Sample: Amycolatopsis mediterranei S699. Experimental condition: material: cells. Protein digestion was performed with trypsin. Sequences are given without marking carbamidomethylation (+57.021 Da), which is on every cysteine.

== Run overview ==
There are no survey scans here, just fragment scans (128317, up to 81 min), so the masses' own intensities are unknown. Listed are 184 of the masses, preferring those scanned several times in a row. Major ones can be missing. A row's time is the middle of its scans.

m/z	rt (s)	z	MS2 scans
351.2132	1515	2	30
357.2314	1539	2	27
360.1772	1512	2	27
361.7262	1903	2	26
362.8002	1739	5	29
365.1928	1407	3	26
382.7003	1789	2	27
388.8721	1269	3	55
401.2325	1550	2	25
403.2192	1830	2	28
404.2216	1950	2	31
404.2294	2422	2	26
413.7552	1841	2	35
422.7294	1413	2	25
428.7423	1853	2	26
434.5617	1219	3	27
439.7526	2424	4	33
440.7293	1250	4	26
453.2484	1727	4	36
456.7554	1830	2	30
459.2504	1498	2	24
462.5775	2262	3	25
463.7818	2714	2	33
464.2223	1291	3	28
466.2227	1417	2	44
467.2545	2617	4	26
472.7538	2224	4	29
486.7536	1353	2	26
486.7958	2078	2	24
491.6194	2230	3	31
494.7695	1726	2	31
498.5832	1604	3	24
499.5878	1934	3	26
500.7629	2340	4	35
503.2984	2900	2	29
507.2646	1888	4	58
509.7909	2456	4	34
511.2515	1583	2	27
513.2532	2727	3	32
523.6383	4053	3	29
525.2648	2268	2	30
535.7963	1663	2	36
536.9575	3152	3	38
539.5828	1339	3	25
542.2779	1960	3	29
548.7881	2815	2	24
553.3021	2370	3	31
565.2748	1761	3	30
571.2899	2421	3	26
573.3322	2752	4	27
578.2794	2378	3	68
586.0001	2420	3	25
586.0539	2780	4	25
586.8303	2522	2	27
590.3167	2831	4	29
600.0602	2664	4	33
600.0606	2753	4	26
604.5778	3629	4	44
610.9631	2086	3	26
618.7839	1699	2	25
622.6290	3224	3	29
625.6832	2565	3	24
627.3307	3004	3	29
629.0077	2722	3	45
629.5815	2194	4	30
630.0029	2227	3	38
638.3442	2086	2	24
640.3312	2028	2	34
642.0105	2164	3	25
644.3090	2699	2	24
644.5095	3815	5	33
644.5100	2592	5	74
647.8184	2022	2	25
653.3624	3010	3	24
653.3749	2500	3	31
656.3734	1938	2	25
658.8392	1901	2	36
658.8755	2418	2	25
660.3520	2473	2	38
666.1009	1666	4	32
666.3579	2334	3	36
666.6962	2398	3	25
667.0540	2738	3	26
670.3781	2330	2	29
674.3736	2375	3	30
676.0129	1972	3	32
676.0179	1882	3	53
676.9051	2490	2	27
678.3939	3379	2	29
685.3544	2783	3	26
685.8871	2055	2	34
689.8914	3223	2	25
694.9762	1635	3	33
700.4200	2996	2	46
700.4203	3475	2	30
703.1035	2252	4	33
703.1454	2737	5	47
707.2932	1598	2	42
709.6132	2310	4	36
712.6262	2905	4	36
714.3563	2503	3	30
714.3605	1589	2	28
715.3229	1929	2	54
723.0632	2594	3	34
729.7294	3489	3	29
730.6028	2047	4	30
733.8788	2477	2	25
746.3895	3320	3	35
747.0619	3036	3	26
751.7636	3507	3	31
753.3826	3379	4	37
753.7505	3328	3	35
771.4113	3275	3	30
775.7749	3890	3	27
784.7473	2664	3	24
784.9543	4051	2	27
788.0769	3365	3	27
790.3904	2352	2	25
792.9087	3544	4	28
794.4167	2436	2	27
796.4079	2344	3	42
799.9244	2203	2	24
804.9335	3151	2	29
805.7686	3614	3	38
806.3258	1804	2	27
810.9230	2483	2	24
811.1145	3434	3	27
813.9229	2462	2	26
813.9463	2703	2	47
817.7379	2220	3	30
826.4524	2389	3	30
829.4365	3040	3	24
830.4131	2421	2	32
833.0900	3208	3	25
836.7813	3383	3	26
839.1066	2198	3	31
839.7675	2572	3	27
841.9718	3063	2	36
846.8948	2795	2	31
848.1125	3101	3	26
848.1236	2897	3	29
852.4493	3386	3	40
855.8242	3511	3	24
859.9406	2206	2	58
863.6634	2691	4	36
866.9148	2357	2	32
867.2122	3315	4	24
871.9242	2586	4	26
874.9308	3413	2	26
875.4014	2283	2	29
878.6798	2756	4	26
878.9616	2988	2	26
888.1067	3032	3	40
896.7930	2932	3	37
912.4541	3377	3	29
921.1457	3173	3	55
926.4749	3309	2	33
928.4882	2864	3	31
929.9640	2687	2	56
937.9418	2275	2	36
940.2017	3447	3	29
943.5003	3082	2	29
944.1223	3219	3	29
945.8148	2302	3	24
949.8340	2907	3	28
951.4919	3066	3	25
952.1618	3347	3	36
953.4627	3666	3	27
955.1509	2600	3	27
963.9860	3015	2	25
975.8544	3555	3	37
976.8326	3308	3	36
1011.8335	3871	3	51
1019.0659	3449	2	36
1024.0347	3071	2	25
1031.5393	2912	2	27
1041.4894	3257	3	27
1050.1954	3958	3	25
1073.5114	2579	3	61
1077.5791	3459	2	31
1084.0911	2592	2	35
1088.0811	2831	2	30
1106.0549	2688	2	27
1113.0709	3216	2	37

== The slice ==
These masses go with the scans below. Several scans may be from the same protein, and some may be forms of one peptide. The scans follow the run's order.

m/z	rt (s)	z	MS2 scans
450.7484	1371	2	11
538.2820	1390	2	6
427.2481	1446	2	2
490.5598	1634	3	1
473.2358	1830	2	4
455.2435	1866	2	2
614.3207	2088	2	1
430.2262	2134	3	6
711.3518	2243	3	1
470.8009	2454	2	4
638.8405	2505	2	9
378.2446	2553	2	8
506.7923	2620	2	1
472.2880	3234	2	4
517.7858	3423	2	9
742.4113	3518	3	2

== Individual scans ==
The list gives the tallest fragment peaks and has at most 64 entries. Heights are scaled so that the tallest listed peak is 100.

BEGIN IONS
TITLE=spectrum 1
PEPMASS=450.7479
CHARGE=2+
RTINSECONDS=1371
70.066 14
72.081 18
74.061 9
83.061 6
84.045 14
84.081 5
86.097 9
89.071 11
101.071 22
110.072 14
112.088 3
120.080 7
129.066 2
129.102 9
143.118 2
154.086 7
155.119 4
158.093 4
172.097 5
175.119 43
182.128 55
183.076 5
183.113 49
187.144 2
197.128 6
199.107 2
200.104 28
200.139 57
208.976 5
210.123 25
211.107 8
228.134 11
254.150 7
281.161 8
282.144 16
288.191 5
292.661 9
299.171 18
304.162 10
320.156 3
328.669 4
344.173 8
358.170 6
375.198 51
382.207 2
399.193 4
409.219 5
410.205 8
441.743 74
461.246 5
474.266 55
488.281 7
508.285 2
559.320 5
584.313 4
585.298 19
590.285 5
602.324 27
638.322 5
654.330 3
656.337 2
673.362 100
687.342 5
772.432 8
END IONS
Explained peaks:
Imm-V: 72.081
Imm-E-H2O: 84.045
a(1): 101.071
Imm-R-NH3: 112.088
y(1)-NH3: 158.093
y(1): 175.119
int. AQ: 200.104
a(2): 200.139
b(2)-H2O: 210.123
b(2)-NH3: 211.107
b(2): 228.134
b(3)-H2O: 281.161
b(3)-NH3: 282.144
y(5)-H2O++: 292.661
b(3): 299.171
y(2): 304.162
y(6)-NH3++: 328.669
y(3)-NH3: 358.170
y(3): 375.198
b(4)-H2O: 409.219
b(4)-NH3: 410.205
precursor-H2O++: 441.743
y(4): 474.266
b(5)-H2O: 508.285
y(5)-H2O: 584.313
y(5)-NH3: 585.298
y(5): 602.324
y(6)-NH3: 656.337
y(6): 673.362
y(7): 772.432
Likeliest peptide: QVAQVAER
Estimated probability: 0.99
Close rivals: -
Protein: Adenylosuccinate lyase (RAM_46505, A0A9R0P7W0)

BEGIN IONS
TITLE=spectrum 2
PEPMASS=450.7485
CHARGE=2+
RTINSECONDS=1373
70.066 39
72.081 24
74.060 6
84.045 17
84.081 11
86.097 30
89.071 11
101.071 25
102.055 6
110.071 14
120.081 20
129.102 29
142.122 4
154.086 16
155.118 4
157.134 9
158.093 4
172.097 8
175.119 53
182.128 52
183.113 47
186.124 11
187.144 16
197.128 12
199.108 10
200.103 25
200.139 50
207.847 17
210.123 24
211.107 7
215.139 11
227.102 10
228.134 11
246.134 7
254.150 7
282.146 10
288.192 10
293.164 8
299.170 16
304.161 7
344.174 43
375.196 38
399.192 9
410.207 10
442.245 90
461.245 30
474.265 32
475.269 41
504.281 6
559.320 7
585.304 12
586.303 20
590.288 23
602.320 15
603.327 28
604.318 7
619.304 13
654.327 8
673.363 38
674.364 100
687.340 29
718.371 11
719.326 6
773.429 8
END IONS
The same precursor as scan 1 and at about the same time. Recurring here: that scan's b(2), b(3), y(1), y(2), y(3), y(4), y(5) and y(6).
Explained peaks:
Imm-V: 72.081
Imm-E-H2O: 84.045
a(1): 101.071
Imm-E: 102.055
y(1)-NH3: 158.093
y(1): 175.119
a(2): 200.139
b(2)-H2O: 210.123
b(2)-NH3: 211.107
b(2): 228.134
b(3)-NH3: 282.146
b(3): 299.170
y(2): 304.161
y(3): 375.196
b(4)-NH3: 410.207
y(4): 474.265
y(5)-NH3: 585.304
y(5): 602.320
y(6): 673.363
Likeliest peptide: QVAQVAER
Estimated probability: 0.99
Close rivals: -
Protein: Adenylosuccinate lyase (RAM_46505, A0A9R0P7W0)

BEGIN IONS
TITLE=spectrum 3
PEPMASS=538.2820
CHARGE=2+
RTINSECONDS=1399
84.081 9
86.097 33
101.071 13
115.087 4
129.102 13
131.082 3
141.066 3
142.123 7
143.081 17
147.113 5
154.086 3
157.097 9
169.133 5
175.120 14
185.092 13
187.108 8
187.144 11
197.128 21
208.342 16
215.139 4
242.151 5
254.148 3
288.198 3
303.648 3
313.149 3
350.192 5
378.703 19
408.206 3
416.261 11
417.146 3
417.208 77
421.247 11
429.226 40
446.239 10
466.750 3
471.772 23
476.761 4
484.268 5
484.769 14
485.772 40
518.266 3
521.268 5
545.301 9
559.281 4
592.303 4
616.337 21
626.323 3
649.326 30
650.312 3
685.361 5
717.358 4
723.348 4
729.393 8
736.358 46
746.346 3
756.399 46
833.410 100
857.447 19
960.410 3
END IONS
Explained peaks: none made
Likeliest peptide: not identified
Some peaks fit a peptide that may have been co-isolated: AAVPSGASTGTR, 2+, precursor 537.78. Ions: b(2) 143.081, y(1) 175.120, b(3) 242.151, y(5) 521.268, y(6) 592.303, y(7) 649.326, y(8) 736.358, y(9) 833.410

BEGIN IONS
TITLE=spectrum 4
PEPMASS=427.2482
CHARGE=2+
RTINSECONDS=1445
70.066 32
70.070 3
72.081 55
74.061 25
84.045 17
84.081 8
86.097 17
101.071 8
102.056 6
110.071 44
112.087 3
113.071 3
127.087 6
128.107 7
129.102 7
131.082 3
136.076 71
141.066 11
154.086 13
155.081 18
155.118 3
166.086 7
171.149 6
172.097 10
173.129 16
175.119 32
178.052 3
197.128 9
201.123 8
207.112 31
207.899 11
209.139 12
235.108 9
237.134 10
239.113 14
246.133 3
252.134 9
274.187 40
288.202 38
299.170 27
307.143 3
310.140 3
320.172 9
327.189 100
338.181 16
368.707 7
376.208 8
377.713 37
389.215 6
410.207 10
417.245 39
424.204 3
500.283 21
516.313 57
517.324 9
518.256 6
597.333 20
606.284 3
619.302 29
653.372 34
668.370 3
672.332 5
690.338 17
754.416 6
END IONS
Explained peaks:
Imm-V: 72.081
Imm-T: 74.061
Imm-E-H2O: 84.045
Imm-L/I: 86.097
Imm-E: 102.056
Imm-H: 110.071
Imm-R-NH3: 112.087
a(2): 173.129
y(1): 175.119
b(2): 201.123
int. HV-CO: 209.139
int. HV: 237.134
int. TH: 239.113
b(3)-H2O: 320.172
y(5)++: 327.189
b(3): 338.181
y(6)-H2O++: 368.707
y(6)++: 377.713
y(3): 417.245
y(4): 516.313
y(5): 653.372
y(6): 754.416
Likeliest peptide: VTHVLER
Estimated probability: 0.98
Close rivals: -
Protein: Adenylosuccinate lyase (RAM_46505, A0A9R0P7W0)
Looks chimeric with: YATEDVR, 2+, precursor 427.21. Ions: b(2) 235.108, y(2) 274.187, y(3) 389.215, y(4) 518.256, y(5) 619.302, y(6) 690.338

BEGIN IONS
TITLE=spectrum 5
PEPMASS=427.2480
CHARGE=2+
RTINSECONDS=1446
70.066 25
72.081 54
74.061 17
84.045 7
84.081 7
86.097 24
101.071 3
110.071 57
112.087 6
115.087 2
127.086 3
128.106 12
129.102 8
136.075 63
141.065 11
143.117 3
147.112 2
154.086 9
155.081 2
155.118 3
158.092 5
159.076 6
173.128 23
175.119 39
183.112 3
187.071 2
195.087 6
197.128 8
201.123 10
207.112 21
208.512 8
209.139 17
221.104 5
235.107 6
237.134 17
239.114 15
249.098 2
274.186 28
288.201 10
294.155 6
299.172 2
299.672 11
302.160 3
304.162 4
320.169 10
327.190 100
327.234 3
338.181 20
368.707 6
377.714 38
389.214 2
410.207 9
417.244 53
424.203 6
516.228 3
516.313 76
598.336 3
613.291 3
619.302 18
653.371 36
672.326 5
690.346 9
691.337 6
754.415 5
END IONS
The same precursor as scan 4 and at about the same time. The peaks in common include scan 4's b(3), y(1), y(3), y(4), y(5), y(5)++, y(6) and y(6)++.
Explained peaks:
Imm-V: 72.081
Imm-T: 74.061
Imm-E-H2O: 84.045
Imm-L/I: 86.097
Imm-H: 110.071
Imm-R-NH3: 112.087
y(1)-NH3: 158.092
a(2): 173.128
y(1): 175.119
b(2)-H2O: 183.112
b(2): 201.123
int. HV-CO: 209.139
int. TH-H2O: 221.104
int. HV: 237.134
int. TH: 239.114
y(2): 304.162
b(3)-H2O: 320.169
y(5)++: 327.190
b(3): 338.181
y(6)-H2O++: 368.707
y(6)++: 377.714
y(3): 417.244
y(4): 516.313
y(5): 653.371
y(6): 754.415
Likeliest peptide: VTHVLER
Estimated probability: 0.99
Close rivals: -
Protein: Adenylosuccinate lyase (RAM_46505, A0A9R0P7W0)

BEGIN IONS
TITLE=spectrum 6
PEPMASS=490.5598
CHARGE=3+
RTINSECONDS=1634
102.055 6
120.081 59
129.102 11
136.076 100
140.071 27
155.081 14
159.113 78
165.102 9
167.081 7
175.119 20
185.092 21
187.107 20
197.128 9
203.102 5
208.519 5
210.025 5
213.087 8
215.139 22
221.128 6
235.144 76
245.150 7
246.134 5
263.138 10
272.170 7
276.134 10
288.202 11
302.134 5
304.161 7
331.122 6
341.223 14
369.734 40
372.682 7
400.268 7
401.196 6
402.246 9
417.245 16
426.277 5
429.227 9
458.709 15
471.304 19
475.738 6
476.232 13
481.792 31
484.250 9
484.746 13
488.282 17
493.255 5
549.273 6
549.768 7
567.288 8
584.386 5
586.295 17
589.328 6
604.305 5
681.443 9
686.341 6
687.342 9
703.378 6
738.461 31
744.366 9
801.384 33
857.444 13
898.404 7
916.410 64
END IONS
Explained peaks: none made
Likeliest peptide: no confident match
Some peaks fit a peptide that may have been co-isolated: EIGPIAKPR, 2+, precursor 490.80. Ions: y(1) 175.119, y(2) 272.170, y(3) 400.268, y(4) 471.304, y(5) 584.386, y(6) 681.443, y(7) 738.461

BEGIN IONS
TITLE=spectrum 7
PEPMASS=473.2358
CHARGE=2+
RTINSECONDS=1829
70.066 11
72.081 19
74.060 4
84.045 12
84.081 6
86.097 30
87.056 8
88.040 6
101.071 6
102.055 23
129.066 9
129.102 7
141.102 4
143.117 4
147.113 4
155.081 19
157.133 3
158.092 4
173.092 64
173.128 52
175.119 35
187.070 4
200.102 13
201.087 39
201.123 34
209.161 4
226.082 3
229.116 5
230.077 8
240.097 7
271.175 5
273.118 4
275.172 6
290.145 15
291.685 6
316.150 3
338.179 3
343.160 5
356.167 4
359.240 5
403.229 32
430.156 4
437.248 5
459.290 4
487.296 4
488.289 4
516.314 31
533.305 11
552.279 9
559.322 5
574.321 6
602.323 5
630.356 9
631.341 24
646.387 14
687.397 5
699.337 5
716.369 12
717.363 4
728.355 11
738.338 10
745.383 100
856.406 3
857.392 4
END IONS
Explained peaks:
Imm-E-H2O: 84.045
Imm-L/I: 86.097
Imm-N: 87.056
Imm-D: 88.040
Imm-E: 102.055
y(1)-NH3: 158.092
a(2): 173.092
y(1): 175.119
b(2): 201.087
int. DL: 229.116
int. ND: 230.077
y(2)-NH3: 273.118
y(2): 290.145
int. NDL: 343.160
y(3): 403.229
b(4): 430.156
y(4): 516.314
y(5): 631.341
y(6)-NH3: 728.355
y(6): 745.383
y(7)-H2O: 856.406
y(7)-NH3: 857.392
Likeliest peptide: AENDLLDR
Estimated probability: 0.99
Close rivals: -
Protein: Adenylosuccinate lyase (RAM_46505, A0A9R0P7W0)
Looks chimeric with: TVDAAEALR, 2+, precursor 473.25. Ions: b(2) 201.123, b(3) 316.150, y(3) 359.240, y(5) 559.322, y(6) 630.356

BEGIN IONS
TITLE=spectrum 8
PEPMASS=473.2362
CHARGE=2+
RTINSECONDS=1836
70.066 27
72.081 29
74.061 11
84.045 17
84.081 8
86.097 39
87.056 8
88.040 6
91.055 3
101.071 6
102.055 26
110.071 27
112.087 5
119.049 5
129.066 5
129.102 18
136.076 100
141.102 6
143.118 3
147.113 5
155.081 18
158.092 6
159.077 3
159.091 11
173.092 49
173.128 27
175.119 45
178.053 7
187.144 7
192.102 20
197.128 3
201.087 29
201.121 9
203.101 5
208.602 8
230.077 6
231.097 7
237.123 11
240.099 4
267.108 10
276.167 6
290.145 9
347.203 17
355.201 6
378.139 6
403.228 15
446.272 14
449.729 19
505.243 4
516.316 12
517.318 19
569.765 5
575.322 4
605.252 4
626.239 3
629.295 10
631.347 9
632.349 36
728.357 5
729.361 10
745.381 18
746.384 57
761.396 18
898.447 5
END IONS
The same precursor as scan 7 and at about the same time. Shared peaks include scan 7's b(2), y(1), y(2), y(3), y(4), y(5) and y(6).
Explained peaks:
Imm-E-H2O: 84.045
Imm-L/I: 86.097
Imm-N: 87.056
Imm-D: 88.040
Imm-E: 102.055
Imm-R-NH3: 112.087
y(1)-NH3: 158.092
a(2): 173.092
y(1): 175.119
b(2): 201.087
y(2): 290.145
y(3): 403.228
y(4): 516.316
y(5): 631.347
y(6)-NH3: 728.357
y(6): 745.381
Likeliest peptide: AENDLLDR
Estimated probability: 0.99
Close rivals: -
Protein: Adenylosuccinate lyase (RAM_46505, A0A9R0P7W0)
Looks chimeric with: YTEEHEWVATR, 3+, precursor 474.22. Ions: y(2) 276.167, y(3) 347.203, y(4) 446.272, y(5) 632.349, y(6) 761.396, y(7) 898.447

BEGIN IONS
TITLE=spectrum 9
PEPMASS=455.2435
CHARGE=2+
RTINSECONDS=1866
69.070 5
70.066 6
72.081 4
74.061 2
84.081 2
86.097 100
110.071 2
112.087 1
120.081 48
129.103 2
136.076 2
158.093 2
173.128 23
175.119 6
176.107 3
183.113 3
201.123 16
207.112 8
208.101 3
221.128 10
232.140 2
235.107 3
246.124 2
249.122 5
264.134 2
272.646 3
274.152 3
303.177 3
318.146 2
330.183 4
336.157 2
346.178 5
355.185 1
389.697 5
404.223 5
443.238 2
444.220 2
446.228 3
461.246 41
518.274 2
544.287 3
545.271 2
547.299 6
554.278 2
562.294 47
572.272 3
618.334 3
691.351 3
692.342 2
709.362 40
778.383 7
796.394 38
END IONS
Explained peaks:
Imm-T: 74.061
Imm-L/I: 86.097
Imm-R-NH3: 112.087
Imm-F: 120.081
y(1)-NH3: 158.093
a(2): 173.128
y(1): 175.119
b(2)-H2O: 183.113
b(2): 201.123
int. SF-CO: 207.112
int. FT-CO: 221.128
y(2): 232.140
int. SF: 235.107
int. FT: 249.122
y(6)-H2O++: 272.646
y(3): 303.177
int. SFT-H2O: 318.146
b(3)-H2O: 330.183
int. SFT: 336.157
y(7)-H2O++: 346.178
y(7)++: 355.185
y(8)-H2O++: 389.697
y(4): 404.223
y(5)-H2O: 443.238
y(5)-NH3: 444.220
y(5): 461.246
y(6)-H2O: 544.287
y(6)-NH3: 545.271
y(6): 562.294
y(7)-H2O: 691.351
y(7)-NH3: 692.342
y(7): 709.362
y(8)-H2O: 778.383
y(8): 796.394
Likeliest peptide: ISFTGTAGR
Estimated probability: 0.99
Close rivals: -
Protein: Adenylosuccinate lyase (RAM_46505, A0A9R0P7W0)

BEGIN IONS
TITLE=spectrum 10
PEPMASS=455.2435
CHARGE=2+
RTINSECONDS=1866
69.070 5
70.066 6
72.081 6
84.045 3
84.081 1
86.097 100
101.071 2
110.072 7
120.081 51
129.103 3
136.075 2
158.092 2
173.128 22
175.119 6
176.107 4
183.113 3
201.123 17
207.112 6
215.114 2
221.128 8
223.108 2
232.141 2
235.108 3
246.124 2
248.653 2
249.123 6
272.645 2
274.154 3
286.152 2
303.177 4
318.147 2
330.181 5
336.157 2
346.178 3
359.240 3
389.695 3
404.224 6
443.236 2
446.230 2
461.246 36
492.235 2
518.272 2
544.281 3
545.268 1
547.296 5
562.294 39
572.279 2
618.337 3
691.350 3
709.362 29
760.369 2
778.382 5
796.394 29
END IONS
Same precursor as scan 9 and at about the same time. Shared peaks include scan 9's y(1), y(2), y(3), y(4), y(5), y(6), y(7) and y(8).
Explained peaks:
Imm-L/I: 86.097
Imm-F: 120.081
y(1)-NH3: 158.092
a(2): 173.128
y(1): 175.119
b(2)-H2O: 183.113
b(2): 201.123
int. SF-CO: 207.112
y(2)-NH3: 215.114
int. FT-CO: 221.128
y(2): 232.141
int. SF: 235.108
int. FT: 249.123
y(6)-H2O++: 272.645
y(3)-NH3: 286.152
y(3): 303.177
int. SFT-H2O: 318.147
b(3)-H2O: 330.181
int. SFT: 336.157
y(7)-H2O++: 346.178
y(8)-H2O++: 389.695
y(4): 404.224
y(5)-H2O: 443.236
y(5): 461.246
y(6)-H2O: 544.281
y(6)-NH3: 545.268
y(6): 562.294
y(7)-H2O: 691.350
y(7): 709.362
y(8)-H2O: 778.382
y(8): 796.394
Likeliest peptide: ISFTGTAGR
Estimated probability: 0.99
Close rivals: -
Protein: Adenylosuccinate lyase (RAM_46505, A0A9R0P7W0)

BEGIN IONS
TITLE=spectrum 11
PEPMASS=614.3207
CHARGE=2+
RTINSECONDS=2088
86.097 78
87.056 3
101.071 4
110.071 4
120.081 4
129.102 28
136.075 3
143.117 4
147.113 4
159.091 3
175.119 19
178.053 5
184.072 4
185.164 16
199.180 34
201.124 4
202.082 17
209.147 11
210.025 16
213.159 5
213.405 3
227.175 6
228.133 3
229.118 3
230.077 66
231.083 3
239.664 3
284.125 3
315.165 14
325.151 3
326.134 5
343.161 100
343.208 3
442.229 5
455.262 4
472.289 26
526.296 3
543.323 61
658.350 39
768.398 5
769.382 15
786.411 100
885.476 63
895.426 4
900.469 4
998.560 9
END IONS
Explained peaks:
Imm-L/I: 86.097
a(1): 87.056
Imm-Q: 101.071
y(1): 175.119
int. LV-CO: 185.164
int. IS: 201.124
a(2): 202.082
int. LV: 213.159
int. VQ: 228.133
int. DL: 229.118
b(2): 230.077
int. DAP: 284.125
a(3): 315.165
b(3)-H2O: 325.151
b(3)-NH3: 326.134
b(3): 343.161
b(4): 442.229
y(4)-NH3: 455.262
y(4): 472.289
y(5)-NH3: 526.296
y(5): 543.323
y(6): 658.350
y(7)-H2O: 768.398
y(7)-NH3: 769.382
y(7): 786.411
y(8): 885.476
y(9): 998.560
Likeliest peptide: NDLVQDAPISR
Estimated probability: 0.99
Close rivals: -
Protein: protein-glutamate O-methyltransferase (RAM_18255, A0A9R0NWW4)

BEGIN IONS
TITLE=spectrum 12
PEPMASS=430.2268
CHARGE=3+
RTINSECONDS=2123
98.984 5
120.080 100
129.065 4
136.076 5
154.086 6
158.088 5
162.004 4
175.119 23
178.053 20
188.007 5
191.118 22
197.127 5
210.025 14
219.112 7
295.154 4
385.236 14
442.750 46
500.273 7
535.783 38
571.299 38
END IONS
Explained peaks:
Imm-F: 120.080
y(1): 175.119
a(2): 191.118
b(2): 219.112
y(6)++: 385.236
y(7)++: 442.750
b(9)++: 500.273
y(9)++: 535.783
y(10)++: 571.299
Likeliest peptide: FAADDRIPLDR
Estimated probability: 0.99
Close rivals: -
Protein: Adenylosuccinate lyase (RAM_46505, A0A9R0P7W0)

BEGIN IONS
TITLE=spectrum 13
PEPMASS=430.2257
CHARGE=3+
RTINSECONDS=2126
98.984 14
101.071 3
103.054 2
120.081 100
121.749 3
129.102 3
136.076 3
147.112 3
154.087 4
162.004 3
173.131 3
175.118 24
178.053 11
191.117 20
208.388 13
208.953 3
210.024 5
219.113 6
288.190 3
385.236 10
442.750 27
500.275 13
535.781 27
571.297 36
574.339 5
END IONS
The same precursor as scan 12 and at about the same time. Shared peaks include scan 12's b(2), y(1), y(6)++, y(7)++, y(9)++ and y(10)++.
Explained peaks:
Imm-F: 120.081
y(1): 175.118
a(2): 191.117
b(2): 219.113
y(6)++: 385.236
y(7)++: 442.750
y(9)++: 535.781
y(10)++: 571.297
Likeliest peptide: FAADDRIPLDR
Estimated probability: 0.99
Close rivals: -
Protein: Adenylosuccinate lyase (RAM_46505, A0A9R0P7W0)

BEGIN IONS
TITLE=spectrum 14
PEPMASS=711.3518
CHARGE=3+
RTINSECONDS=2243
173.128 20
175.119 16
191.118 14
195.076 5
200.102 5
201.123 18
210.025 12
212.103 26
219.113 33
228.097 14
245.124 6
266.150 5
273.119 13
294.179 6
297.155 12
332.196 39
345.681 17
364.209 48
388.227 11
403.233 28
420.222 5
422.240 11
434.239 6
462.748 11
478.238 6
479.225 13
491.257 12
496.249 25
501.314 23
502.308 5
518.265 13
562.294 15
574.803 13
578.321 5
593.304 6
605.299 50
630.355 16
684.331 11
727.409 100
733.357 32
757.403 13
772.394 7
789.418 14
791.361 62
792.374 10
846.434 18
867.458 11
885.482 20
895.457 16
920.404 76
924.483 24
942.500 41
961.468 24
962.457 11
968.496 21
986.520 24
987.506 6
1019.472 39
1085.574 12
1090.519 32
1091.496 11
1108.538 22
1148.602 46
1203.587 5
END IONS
Explained peaks: none made
Likeliest peptide: none found

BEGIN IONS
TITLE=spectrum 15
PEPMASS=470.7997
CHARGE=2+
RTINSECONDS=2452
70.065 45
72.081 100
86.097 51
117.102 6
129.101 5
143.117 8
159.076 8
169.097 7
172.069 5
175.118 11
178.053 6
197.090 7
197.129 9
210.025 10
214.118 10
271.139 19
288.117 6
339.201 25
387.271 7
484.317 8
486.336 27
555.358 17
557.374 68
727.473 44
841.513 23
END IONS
Explained peaks:
Imm-V: 72.081
Imm-L/I: 86.097
int. NG: 172.069
y(1): 175.118
b(2)-NH3: 197.090
b(2): 214.118
b(3): 271.139
y(3): 387.271
y(4): 486.336
y(5): 557.374
y(7): 727.473
y(8): 841.513
Likeliest peptide: VNGLAVVLR
Estimated probability: 0.99
Close rivals: -
Protein: Adenylosuccinate lyase (RAM_46505, A0A9R0P7W0)

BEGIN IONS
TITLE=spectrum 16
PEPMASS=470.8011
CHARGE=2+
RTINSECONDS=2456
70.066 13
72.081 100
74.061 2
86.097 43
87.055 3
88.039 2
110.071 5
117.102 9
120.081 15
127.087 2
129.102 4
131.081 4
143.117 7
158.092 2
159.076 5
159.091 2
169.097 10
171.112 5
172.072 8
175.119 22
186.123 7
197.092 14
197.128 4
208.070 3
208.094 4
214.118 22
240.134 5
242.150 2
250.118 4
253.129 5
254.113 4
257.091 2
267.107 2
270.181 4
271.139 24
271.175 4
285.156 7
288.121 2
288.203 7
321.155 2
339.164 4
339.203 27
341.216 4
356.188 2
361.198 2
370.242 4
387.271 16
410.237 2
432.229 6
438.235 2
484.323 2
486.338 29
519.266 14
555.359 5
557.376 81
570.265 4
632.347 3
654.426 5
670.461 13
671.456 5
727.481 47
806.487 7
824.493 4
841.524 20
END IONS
Same precursor as scan 15 and at about the same time. Shared peaks include that scan's b(2), b(3), y(1), y(3), y(4), y(5), y(7) and y(8).
Explained peaks:
Imm-V: 72.081
Imm-L/I: 86.097
Imm-N: 87.055
int. GL-CO: 143.117
y(1)-NH3: 158.092
int. GL: 171.112
int. NG: 172.072
y(1): 175.119
a(2): 186.123
b(2)-NH3: 197.092
b(2): 214.118
int. GLA: 242.150
b(3)-H2O: 253.129
b(3)-NH3: 254.113
int. AVV: 270.181
b(3): 271.139
y(2)-NH3: 271.175
int. NGL: 285.156
y(2): 288.203
int. GLAV: 341.216
y(3)-NH3: 370.242
y(3): 387.271
b(5)-NH3: 438.235
y(4): 486.338
y(5): 557.376
y(6): 670.461
y(7): 727.481
y(8)-NH3: 824.493
y(8): 841.524
Likeliest peptide: VNGLAVVLR
Estimated probability: 0.99
Close rivals: -
Protein: Adenylosuccinate lyase (RAM_46505, A0A9R0P7W0)

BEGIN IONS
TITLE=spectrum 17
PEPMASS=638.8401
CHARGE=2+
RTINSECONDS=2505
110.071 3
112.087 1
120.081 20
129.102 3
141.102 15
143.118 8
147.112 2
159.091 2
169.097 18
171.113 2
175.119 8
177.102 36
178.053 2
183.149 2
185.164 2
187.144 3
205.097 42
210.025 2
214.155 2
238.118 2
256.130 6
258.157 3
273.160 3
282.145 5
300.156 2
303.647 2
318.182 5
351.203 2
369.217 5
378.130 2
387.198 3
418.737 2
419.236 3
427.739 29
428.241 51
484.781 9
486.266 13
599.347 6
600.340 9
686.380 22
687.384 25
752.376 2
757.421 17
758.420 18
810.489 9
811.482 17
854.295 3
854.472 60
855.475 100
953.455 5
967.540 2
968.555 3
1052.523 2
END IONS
Explained peaks: none made
Likeliest peptide: no peptide assigned

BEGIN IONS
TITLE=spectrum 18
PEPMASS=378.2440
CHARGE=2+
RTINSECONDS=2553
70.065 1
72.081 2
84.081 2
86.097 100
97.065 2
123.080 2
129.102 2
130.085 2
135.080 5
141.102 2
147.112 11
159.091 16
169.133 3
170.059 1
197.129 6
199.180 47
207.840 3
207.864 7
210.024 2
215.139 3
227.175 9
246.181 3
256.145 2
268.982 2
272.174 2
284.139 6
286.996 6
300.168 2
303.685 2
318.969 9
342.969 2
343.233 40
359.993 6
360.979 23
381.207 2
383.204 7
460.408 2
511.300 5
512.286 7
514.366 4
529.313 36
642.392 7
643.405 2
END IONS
Explained peaks: none made
Likeliest peptide: no confident match

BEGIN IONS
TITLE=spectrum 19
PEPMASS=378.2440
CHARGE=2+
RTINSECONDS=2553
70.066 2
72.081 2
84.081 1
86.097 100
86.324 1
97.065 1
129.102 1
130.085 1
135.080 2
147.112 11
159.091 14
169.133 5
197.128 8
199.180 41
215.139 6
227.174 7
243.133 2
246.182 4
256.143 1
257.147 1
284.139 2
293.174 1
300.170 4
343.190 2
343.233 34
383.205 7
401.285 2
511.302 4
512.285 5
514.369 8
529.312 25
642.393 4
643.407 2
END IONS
Explained peaks: none made
Likeliest peptide: unidentified

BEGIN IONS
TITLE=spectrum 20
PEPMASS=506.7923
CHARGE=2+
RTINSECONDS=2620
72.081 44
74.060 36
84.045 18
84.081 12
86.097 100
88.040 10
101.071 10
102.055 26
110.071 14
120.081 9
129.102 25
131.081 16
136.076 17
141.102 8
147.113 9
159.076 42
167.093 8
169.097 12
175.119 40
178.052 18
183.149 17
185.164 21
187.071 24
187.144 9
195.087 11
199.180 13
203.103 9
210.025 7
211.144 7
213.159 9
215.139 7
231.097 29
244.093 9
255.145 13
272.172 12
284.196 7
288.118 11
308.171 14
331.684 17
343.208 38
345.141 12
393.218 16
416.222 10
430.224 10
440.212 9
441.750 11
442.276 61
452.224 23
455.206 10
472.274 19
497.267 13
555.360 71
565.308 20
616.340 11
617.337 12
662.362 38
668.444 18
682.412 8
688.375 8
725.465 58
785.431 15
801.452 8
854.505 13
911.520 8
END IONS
Explained peaks:
Imm-V: 72.081
a(1): 74.060
Imm-E-H2O: 84.045
Imm-L/I: 86.097
Imm-E: 102.055
a(2): 131.081
int. AP-CO: 141.102
b(2): 159.076
int. AP: 169.097
y(1): 175.119
int. LV-CO: 185.164
int. GE: 187.071
int. LV: 213.159
int. GEG: 244.093
y(2)-NH3: 255.145
y(2): 272.172
int. GLL: 284.196
b(3): 288.118
y(3): 343.208
b(4): 345.141
b(5)-H2O: 440.212
y(4): 442.276
y(5): 555.360
y(6): 668.444
y(7): 725.465
y(8): 854.505
y(9): 911.520
Likeliest peptide: TGEGLLVAPR
Estimated probability: 0.99
Close rivals: -
Protein: Aminotransferase class III (RAM_03275, A0A9R0NR68)

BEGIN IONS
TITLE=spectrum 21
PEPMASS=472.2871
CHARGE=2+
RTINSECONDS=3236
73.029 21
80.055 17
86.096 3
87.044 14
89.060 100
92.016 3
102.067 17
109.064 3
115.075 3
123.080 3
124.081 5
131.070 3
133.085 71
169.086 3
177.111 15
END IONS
Explained peaks: none made
Likeliest peptide: not identified

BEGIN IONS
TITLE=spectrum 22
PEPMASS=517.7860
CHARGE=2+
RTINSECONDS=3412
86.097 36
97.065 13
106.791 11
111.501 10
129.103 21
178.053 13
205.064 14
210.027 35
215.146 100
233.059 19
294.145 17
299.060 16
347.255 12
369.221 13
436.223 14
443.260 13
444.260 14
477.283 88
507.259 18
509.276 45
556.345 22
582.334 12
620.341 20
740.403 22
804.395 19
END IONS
Explained peaks: none made
Likeliest peptide: unknown

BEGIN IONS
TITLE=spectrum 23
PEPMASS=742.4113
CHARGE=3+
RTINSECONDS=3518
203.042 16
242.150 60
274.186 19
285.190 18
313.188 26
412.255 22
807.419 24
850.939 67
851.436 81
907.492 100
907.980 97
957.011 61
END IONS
Explained peaks:
b(3): 242.150
y(2): 274.186
a(4): 285.190
b(4): 313.188
b(5): 412.255
y(14)++: 807.419
y(15)++: 850.939
y(15)++ isotope: 851.436
y(16)++: 907.492
y(17)++: 957.011
Likeliest peptide: AGLAVLSVLEELGALDRDEVR
Estimated probability: 0.90
Close rivals: -
Protein: Aminotransferase class III (RAM_03275, A0A9R0NR68)

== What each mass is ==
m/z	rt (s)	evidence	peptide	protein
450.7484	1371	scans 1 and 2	QVAQVAER	Adenylosuccinate lyase (A0A9R0P7W0)
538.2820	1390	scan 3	not assigned	-
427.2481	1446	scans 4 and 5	VTHVLER	Adenylosuccinate lyase (A0A9R0P7W0)
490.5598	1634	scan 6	not assigned	-
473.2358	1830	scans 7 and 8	AENDLLDR	Adenylosuccinate lyase (A0A9R0P7W0)
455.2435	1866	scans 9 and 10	ISFTGTAGR	Adenylosuccinate lyase (A0A9R0P7W0)
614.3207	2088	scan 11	NDLVQDAPISR	protein-glutamate O-methyltransferase (A0A9R0NWW4)
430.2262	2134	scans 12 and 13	FAADDRIPLDR	Adenylosuccinate lyase (A0A9R0P7W0)
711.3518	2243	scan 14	not assigned	-
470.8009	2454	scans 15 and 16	VNGLAVVLR	Adenylosuccinate lyase (A0A9R0P7W0)
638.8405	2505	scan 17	not assigned	-
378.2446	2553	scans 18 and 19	not assigned	-
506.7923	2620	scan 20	TGEGLLVAPR	Aminotransferase class III (A0A9R0NR68)
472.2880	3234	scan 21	not assigned	-
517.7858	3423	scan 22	not assigned	-
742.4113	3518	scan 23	AGLAVLSVLEELGALDRDEVR	Aminotransferase class III (A0A9R0NR68)

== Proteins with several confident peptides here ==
- Scans 1, 2, 4, 5, 7, 8, 9, 10, 12, 13, 15 and 16: 6 peptides of Adenylosuccinate lyase (RAM_46505, A0A9R0P7W0). These scans cover residues 295-303, 410-428 and 439-462 of its 475 residues.
- Scans 20 and 23: 2 peptides of Aminotransferase class III (RAM_03275, A0A9R0NR68). These scans cover residues 318-338 and 400-409 of its 430 residues.